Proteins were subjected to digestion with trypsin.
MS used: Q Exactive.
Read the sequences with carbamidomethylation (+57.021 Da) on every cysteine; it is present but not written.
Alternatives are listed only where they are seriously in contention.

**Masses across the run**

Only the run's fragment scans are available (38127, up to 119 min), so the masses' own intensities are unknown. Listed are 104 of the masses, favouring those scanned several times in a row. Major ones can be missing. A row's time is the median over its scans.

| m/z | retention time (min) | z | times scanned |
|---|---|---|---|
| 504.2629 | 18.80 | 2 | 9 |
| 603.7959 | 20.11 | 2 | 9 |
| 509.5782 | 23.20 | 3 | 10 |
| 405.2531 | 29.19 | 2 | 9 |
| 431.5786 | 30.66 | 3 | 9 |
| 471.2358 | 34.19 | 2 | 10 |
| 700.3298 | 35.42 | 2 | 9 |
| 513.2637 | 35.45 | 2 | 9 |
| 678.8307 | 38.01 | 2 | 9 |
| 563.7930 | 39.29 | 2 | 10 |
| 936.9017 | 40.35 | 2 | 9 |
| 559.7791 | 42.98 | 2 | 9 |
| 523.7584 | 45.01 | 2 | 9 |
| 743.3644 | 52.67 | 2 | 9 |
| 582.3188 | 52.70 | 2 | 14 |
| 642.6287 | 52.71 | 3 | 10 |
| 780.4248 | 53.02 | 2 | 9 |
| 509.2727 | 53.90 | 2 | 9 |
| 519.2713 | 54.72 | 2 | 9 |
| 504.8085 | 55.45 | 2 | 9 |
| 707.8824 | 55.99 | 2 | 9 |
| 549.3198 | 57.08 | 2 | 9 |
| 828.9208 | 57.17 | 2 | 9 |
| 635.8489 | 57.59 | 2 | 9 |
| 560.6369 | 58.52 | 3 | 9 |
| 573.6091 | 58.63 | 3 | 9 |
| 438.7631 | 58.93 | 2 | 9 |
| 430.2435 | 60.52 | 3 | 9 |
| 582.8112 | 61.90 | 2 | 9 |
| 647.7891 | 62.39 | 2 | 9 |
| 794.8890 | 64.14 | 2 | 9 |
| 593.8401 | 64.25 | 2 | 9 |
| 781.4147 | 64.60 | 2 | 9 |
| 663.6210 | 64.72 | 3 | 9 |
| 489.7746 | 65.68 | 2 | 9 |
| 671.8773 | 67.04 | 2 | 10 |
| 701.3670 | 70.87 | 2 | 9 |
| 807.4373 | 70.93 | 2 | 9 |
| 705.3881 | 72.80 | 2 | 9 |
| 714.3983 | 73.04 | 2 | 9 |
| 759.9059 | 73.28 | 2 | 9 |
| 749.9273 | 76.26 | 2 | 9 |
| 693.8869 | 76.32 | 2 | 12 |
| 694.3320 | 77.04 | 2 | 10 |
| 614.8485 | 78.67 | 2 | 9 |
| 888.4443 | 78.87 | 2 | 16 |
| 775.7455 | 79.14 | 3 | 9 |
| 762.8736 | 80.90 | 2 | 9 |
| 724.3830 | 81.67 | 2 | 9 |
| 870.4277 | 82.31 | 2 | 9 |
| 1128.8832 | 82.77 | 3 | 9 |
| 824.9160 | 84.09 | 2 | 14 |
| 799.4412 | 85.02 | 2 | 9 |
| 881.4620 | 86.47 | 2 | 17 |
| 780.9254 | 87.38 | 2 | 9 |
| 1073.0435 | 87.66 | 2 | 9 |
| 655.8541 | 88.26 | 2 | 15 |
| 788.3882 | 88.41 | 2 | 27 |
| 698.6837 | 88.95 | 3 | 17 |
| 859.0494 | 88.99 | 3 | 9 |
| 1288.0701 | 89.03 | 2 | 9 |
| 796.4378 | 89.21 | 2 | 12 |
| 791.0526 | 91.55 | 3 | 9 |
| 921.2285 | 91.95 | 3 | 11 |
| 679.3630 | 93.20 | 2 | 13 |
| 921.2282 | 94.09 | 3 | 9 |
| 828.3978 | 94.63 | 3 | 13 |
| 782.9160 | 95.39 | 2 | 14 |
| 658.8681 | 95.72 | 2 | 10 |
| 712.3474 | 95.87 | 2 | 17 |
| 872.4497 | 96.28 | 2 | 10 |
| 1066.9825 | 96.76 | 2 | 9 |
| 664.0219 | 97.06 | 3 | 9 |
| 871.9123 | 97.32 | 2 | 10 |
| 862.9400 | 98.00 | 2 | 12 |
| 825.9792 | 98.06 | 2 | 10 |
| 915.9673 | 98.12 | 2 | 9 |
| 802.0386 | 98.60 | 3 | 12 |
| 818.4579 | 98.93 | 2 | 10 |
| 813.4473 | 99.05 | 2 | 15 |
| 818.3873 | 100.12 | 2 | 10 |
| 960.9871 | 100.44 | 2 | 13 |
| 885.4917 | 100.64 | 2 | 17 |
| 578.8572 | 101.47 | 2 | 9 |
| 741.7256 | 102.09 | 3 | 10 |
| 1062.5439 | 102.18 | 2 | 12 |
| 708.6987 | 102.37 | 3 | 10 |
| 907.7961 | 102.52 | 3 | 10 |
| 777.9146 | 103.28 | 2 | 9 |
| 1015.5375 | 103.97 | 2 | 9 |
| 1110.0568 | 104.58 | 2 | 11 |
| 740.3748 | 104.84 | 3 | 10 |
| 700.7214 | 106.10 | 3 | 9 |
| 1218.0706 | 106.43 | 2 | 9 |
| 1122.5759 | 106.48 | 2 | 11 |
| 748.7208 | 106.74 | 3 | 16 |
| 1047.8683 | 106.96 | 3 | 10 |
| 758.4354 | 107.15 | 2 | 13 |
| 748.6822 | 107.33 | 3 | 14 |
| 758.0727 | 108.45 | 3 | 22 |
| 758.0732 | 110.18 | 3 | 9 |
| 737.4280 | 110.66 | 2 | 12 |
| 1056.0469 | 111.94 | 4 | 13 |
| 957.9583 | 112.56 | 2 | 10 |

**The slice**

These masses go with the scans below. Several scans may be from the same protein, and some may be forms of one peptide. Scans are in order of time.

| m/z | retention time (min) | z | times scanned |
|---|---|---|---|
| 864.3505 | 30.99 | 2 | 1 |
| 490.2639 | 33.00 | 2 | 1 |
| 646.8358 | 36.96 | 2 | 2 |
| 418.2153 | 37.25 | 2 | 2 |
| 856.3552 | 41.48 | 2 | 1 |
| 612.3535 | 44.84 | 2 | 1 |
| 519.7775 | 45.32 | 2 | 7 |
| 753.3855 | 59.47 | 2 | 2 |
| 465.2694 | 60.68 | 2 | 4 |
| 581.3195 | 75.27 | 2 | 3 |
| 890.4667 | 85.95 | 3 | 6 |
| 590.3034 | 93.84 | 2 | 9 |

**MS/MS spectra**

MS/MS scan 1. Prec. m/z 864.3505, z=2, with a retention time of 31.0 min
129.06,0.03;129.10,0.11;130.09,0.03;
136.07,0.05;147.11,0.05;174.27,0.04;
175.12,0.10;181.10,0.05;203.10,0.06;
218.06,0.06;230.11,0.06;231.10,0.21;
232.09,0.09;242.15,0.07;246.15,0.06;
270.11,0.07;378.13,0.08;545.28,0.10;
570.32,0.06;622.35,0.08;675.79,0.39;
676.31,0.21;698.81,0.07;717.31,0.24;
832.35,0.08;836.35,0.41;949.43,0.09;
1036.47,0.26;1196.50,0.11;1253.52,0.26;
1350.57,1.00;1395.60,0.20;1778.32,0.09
Putative peptide: TEM(ox)PGCSLCMGNQAR
Match confidence: very strong, 99%
Peak assignments: y12 1350.57; y7 836.35; y12(2+) 675.79; y11 1253.52; y9 1036.47; y6 676.31; b2 231.10; y10 1196.50; y1 175.12; y5 545.28; y8 949.43; precursor-64(2+) 832.35; b3 378.13; int(GC) 218.06; a2 203.10; y2 246.15

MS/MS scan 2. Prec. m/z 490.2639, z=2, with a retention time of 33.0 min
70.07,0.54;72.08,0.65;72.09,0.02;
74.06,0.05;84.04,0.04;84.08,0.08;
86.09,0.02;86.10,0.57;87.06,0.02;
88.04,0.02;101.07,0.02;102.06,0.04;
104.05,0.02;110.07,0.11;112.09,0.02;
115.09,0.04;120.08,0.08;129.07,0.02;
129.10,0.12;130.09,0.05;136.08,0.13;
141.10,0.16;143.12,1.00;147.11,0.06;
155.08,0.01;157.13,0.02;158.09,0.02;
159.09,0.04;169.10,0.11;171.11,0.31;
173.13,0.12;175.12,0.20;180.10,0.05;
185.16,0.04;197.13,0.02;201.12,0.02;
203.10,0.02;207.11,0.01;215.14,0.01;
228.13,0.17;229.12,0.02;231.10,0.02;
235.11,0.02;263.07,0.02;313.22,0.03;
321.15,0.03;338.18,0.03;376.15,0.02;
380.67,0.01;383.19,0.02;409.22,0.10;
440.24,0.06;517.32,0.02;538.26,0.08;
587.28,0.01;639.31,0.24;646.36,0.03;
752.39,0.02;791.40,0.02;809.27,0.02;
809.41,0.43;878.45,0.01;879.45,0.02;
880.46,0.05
Putative peptide: VAGDYSLVR
Match confidence: very strong, 98%
Peak assignments: a2 143.12; imm. V 72.08; imm. L/I 86.10; y7 809.41; b2 171.11; y1 175.12; b3 228.13; imm. Y 136.08; int(SL-28) 173.13; y8 880.46; int(SL) 201.12; y6 752.39; imm. D 88.04; y1-17 158.09; int(AG-28) 101.07; int(AG) 129.07; y7-18 791.40; imm. R-17 112.09

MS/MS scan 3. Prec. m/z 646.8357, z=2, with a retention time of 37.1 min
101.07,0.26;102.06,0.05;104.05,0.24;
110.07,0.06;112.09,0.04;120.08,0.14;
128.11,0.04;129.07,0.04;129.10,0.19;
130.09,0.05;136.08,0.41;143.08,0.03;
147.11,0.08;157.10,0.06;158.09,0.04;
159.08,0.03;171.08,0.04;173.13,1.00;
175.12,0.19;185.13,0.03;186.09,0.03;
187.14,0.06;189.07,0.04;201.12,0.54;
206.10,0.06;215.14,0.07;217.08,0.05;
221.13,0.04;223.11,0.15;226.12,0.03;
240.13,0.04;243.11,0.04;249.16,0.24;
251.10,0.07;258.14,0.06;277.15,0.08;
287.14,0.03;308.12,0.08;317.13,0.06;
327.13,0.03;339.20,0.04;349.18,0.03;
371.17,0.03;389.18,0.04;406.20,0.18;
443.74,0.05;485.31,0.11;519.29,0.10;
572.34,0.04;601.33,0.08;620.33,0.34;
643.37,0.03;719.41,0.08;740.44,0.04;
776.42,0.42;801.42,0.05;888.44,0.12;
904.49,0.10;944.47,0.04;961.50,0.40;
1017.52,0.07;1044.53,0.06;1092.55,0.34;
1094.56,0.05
Putative peptide: TVTSRNVEMQK
Match confidence: strong, 85%
Next best: another sequence or form, very weak, 15%
Peak assignments: a2 173.13; b2 201.12; y9 1092.55; imm. Q 101.07; imm. M 104.05; y1-18 129.10; y3 406.20; y1 147.11; y2-17 258.14; y1-17 130.09; imm. E 102.06; y3-17 389.18; imm. R-17 112.09

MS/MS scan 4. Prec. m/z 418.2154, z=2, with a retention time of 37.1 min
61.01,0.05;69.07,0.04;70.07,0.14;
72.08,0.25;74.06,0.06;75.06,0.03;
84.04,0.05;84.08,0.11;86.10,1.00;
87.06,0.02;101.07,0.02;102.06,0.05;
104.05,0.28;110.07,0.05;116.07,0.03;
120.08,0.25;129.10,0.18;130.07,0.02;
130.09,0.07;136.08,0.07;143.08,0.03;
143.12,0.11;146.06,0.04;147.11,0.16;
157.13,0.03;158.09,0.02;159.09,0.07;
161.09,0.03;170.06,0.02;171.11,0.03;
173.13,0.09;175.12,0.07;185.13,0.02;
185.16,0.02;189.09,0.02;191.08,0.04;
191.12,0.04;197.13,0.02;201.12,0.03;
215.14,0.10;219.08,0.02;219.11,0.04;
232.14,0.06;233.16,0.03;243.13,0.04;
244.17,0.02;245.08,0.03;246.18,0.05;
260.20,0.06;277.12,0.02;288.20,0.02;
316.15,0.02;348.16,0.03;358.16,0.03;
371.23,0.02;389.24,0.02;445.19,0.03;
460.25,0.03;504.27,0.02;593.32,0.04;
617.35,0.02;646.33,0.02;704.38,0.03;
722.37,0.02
Putative peptide: MSIEDIK
Match confidence: strong, 95%
Peak assignments: imm. L/I 86.10; imm. M 104.05; y1-18 129.10; y1 147.11; imm. K-17 84.08; y1-17 130.09; y2 260.20; imm. E-18 84.04; imm. E 102.06; a2 191.08; y6 704.38; int(SIED) 445.19; int(IED) 358.16; y4 504.27; b2 219.08; y5 617.35

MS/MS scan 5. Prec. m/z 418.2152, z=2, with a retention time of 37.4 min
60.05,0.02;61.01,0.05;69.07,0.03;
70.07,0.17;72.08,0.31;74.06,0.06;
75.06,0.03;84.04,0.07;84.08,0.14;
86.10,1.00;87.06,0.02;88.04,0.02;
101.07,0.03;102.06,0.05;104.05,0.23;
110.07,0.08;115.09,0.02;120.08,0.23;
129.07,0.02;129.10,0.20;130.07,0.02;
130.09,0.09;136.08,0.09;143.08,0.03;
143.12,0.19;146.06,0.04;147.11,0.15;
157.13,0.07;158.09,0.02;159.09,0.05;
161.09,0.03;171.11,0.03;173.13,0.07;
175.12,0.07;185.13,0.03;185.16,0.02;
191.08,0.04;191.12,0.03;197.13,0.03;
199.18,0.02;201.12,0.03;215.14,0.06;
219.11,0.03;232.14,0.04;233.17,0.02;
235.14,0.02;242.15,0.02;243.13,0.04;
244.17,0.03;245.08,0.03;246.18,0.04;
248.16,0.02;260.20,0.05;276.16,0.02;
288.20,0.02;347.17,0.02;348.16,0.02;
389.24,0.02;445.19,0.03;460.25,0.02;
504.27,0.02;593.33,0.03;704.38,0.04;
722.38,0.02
Same precursor as scan 4 and at about the same time. The peaks in common include scan 4's y1, y2, y4 and y6.
Putative peptide: MSIEDIK
Match confidence: strong, 90%
Peak assignments: imm. L/I 86.10; imm. M 104.05; y1-18 129.10; y1 147.11; imm. K-17 84.08; y1-17 130.09; imm. E-18 84.04; imm. E 102.06; y2 260.20; a2 191.08; y6 704.38; int(SIED) 445.19; y4 504.27; imm. S 60.05; imm. D 88.04

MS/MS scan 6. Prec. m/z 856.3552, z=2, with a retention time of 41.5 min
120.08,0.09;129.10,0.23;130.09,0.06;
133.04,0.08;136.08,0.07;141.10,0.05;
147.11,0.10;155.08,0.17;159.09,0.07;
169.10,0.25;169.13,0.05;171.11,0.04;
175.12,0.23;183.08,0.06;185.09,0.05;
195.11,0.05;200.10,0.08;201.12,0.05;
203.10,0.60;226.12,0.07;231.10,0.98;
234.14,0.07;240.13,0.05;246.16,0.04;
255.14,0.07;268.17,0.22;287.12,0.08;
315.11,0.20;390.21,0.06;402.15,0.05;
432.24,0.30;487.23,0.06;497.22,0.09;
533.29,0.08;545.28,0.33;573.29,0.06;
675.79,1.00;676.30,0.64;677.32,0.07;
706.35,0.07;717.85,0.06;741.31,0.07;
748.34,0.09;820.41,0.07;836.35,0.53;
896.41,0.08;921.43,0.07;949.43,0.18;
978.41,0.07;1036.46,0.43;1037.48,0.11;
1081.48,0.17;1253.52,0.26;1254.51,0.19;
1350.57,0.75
Against scan 1, this peptide measures about 15.99 Da lighter. Shared peaks include that scan's y2, y5, y7, y8, y9, y11, y12 and y12(2+).
Putative peptide: TEMPGCSLCMGNQAR
Match confidence: very strong, 99%
Peak assignments: y12(2+) 675.79; b2 231.10; y12 1350.57; a2 203.10; y7 836.35; y9 1036.46; y5 545.28; y11 1253.52; y1 175.12; int(PGC) 315.11; y8 949.43; int(PG) 155.08; int(QA) 200.10; imm. C(cam) 133.04; y13(2+) 741.31; int(SL) 201.12; int(PGCS) 402.15; y2 246.16

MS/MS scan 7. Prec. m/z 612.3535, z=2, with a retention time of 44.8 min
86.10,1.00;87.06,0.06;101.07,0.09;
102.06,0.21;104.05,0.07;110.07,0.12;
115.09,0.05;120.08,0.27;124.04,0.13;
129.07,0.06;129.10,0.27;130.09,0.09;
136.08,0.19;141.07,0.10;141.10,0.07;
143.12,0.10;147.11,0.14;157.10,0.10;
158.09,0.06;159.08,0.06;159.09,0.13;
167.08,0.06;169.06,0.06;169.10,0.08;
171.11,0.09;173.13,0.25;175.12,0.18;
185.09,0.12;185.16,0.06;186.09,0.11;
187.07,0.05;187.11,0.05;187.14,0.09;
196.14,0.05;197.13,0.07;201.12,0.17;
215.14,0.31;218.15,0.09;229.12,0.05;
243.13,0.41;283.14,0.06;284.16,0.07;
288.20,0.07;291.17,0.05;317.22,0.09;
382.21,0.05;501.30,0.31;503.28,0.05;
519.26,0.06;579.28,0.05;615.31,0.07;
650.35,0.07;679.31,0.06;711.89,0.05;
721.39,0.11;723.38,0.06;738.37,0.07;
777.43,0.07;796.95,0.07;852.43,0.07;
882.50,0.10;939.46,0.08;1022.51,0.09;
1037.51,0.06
Putative peptide: GAITSFTKSLAK
Match confidence: very weak, 30%
Next best: another sequence or form, moderate, 70%
Peak assignments: imm. L/I 86.10; imm. F 120.08; y1-18 129.10; y2-17 201.12; y1 147.11; a2 101.07; y1-17 130.09; y2 218.15; b2 129.07

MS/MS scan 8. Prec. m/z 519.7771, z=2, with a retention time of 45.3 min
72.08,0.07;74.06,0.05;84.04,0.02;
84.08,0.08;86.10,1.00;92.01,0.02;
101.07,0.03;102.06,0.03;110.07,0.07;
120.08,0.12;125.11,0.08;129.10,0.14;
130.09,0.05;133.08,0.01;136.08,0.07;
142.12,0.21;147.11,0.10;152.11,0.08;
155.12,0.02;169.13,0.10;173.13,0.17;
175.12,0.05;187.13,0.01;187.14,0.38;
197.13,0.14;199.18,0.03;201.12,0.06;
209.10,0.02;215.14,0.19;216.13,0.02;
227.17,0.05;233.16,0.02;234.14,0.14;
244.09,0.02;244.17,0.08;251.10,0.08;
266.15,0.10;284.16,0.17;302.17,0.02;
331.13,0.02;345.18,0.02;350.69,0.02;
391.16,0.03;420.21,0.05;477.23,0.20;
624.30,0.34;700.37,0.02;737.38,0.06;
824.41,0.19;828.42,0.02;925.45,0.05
Putative peptide: TLSVSEM(ox)KK
Match confidence: strong, 90%
Peak assignments: imm. L/I 86.10; a2 187.14; b2 215.14; y7 824.41; b3-18 284.16; int(LS-28) 173.13; b2-18 197.13; y1-18 129.10; y1 147.11; imm. K-17 84.08; imm. V 72.08; y6 737.38; int(LS) 201.12; a1 74.06; y1-17 130.09; imm. E 102.06; imm. E-18 84.04; b3 302.17

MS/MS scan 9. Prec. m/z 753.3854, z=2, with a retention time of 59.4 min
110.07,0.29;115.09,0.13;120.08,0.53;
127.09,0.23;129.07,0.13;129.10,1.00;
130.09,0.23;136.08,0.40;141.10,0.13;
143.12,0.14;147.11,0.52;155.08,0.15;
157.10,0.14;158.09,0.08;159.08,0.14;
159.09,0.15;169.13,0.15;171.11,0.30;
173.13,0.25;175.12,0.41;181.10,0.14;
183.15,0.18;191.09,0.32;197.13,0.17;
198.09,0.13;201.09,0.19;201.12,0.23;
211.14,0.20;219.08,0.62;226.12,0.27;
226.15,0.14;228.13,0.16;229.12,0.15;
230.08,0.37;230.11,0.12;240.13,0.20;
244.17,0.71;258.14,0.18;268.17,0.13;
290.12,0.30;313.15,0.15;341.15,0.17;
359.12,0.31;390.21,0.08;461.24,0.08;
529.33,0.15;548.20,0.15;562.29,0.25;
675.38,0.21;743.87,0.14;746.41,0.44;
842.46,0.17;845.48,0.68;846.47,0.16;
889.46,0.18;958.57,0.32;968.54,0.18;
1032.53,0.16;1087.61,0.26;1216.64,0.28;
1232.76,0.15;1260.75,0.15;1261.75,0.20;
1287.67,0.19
Putative peptide: GYLIDLAELNNDR
Match confidence: weak, 55%
Next best: another sequence or form, weak, 45%
Peak assignments: b7 746.41; y1 175.12; imm. Y 136.08; b11 1216.64; b5 562.29; b6 675.38; y1-17 158.09

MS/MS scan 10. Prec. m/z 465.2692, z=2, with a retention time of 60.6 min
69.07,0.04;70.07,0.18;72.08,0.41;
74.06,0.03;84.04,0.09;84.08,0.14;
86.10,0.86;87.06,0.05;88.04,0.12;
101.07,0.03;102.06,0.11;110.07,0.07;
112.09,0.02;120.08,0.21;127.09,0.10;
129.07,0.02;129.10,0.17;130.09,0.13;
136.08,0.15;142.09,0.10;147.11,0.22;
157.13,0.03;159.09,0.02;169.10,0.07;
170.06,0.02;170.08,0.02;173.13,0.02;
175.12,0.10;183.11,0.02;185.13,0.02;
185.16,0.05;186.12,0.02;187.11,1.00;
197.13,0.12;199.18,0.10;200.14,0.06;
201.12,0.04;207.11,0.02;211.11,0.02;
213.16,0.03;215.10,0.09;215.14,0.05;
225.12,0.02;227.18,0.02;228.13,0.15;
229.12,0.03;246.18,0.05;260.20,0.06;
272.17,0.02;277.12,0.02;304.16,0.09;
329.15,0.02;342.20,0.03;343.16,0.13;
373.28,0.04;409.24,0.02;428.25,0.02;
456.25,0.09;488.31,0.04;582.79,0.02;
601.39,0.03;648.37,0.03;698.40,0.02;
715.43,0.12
Putative peptide: VDNLVELK
Match confidence: very strong, 98%
Peak assignments: a2 187.11; imm. L/I 86.10; imm. V 72.08; y1 147.11; y1-18 129.10; int(NL) 228.13; imm. K-17 84.08; y1-17 130.09; int(DNL) 343.16; imm. D 88.04; y6 715.43; imm. E 102.06; int(NLVE) 456.25; imm. E-18 84.04; b2 215.10; y2 260.20; int(NL-28) 200.14; imm. N 87.06; int(LV-28) 185.16; y4 488.31; int(VE-28) 201.12; int(VE) 229.12; y5 601.39; int(LV) 213.16; int(LVE) 342.20; y6-17 698.40; b3 329.15; int(VE-18) 211.11

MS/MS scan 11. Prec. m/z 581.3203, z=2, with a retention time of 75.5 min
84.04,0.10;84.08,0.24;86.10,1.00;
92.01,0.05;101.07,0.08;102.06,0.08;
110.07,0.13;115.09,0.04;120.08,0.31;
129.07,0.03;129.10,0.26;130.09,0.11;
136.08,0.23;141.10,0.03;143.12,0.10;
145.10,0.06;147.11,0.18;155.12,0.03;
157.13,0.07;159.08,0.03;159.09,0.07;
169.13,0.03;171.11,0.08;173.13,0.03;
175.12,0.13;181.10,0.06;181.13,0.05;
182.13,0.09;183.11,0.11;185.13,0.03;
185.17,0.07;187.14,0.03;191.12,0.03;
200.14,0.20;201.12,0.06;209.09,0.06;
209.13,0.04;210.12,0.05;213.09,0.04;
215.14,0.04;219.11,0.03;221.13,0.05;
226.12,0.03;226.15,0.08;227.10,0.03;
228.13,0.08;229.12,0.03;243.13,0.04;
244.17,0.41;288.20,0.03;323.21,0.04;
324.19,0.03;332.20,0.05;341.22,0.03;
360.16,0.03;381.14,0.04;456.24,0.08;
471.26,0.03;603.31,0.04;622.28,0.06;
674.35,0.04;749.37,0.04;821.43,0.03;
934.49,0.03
Putative peptide: VQLGEGVFNAK
Match confidence: strong, 85%
Next best: another sequence or form, very weak, 15%
Peak assignments: imm. L/I 86.10; imm. F 120.08; y1-18 129.10; imm. K-17 84.08; a2 200.14; y1 147.11; y1-17 130.09; imm. E-18 84.04; b2 228.13; imm. E 102.06; imm. Q 101.07; y2-17 201.12; b2-18 210.12; y3 332.20; b3-18 323.21; b3-17 324.19; y9 934.49; y8 821.43; b3 341.22

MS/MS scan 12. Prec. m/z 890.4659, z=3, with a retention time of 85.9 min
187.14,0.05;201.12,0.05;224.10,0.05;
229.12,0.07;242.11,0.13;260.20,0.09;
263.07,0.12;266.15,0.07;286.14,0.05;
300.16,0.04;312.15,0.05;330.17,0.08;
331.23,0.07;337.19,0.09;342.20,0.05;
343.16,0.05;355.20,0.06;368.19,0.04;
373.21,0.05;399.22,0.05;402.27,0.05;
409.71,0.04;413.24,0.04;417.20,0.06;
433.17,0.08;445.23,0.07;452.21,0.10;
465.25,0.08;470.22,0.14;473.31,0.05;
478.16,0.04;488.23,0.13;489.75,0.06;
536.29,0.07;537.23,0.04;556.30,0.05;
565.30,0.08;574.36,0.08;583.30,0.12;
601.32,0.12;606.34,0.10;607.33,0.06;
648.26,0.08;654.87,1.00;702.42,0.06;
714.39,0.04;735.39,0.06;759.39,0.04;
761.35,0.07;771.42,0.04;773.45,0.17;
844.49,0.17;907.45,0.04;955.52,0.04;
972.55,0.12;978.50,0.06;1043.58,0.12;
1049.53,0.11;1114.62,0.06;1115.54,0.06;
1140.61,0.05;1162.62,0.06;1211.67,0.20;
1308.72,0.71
Putative peptide: LDLAQAEAIADLIDASSEQAARGALR at M+1
Match confidence: very weak, 30%
Next best: another sequence or form, moderate, 70%
Peak assignments: b2 229.12; b3 342.20; a2 201.12; b4 413.24; y19-18(2+) 955.52

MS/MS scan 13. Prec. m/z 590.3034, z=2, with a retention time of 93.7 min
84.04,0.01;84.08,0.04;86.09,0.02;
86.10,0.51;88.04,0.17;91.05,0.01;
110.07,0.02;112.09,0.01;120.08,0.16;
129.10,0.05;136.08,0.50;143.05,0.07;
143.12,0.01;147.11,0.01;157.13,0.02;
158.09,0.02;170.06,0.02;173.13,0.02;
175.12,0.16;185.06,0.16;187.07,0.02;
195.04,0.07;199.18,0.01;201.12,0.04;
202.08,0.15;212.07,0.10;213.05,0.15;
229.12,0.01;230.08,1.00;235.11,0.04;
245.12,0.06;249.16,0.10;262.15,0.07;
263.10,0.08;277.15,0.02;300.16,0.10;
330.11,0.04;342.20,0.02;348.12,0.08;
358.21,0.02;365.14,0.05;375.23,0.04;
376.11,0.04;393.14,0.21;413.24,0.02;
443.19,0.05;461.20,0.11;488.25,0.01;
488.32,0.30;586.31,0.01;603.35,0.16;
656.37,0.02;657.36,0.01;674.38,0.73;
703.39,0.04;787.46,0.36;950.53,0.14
Putative peptide: none found

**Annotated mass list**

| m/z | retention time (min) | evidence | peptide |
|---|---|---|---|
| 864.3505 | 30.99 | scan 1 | TEM(ox)PGCSLCMGNQAR |
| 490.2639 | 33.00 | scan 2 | VAGDYSLVR |
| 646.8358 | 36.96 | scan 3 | TVTSRNVEMQK |
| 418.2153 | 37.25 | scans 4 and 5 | MSIEDIK |
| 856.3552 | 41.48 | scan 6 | TEMPGCSLCMGNQAR |
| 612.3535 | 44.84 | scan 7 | GAITSFTKSLAK (only a guess) |
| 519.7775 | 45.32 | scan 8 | TLSVSEM(ox)KK |
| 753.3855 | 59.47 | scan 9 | GYLIDLAELNNDR (uncertain) |
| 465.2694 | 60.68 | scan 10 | VDNLVELK |
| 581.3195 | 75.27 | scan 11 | VQLGEGVFNAK |
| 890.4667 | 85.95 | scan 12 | LDLAQAEAIADLIDASSEQAARGALR at M+1 (only a guess) |
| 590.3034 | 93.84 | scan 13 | not assigned |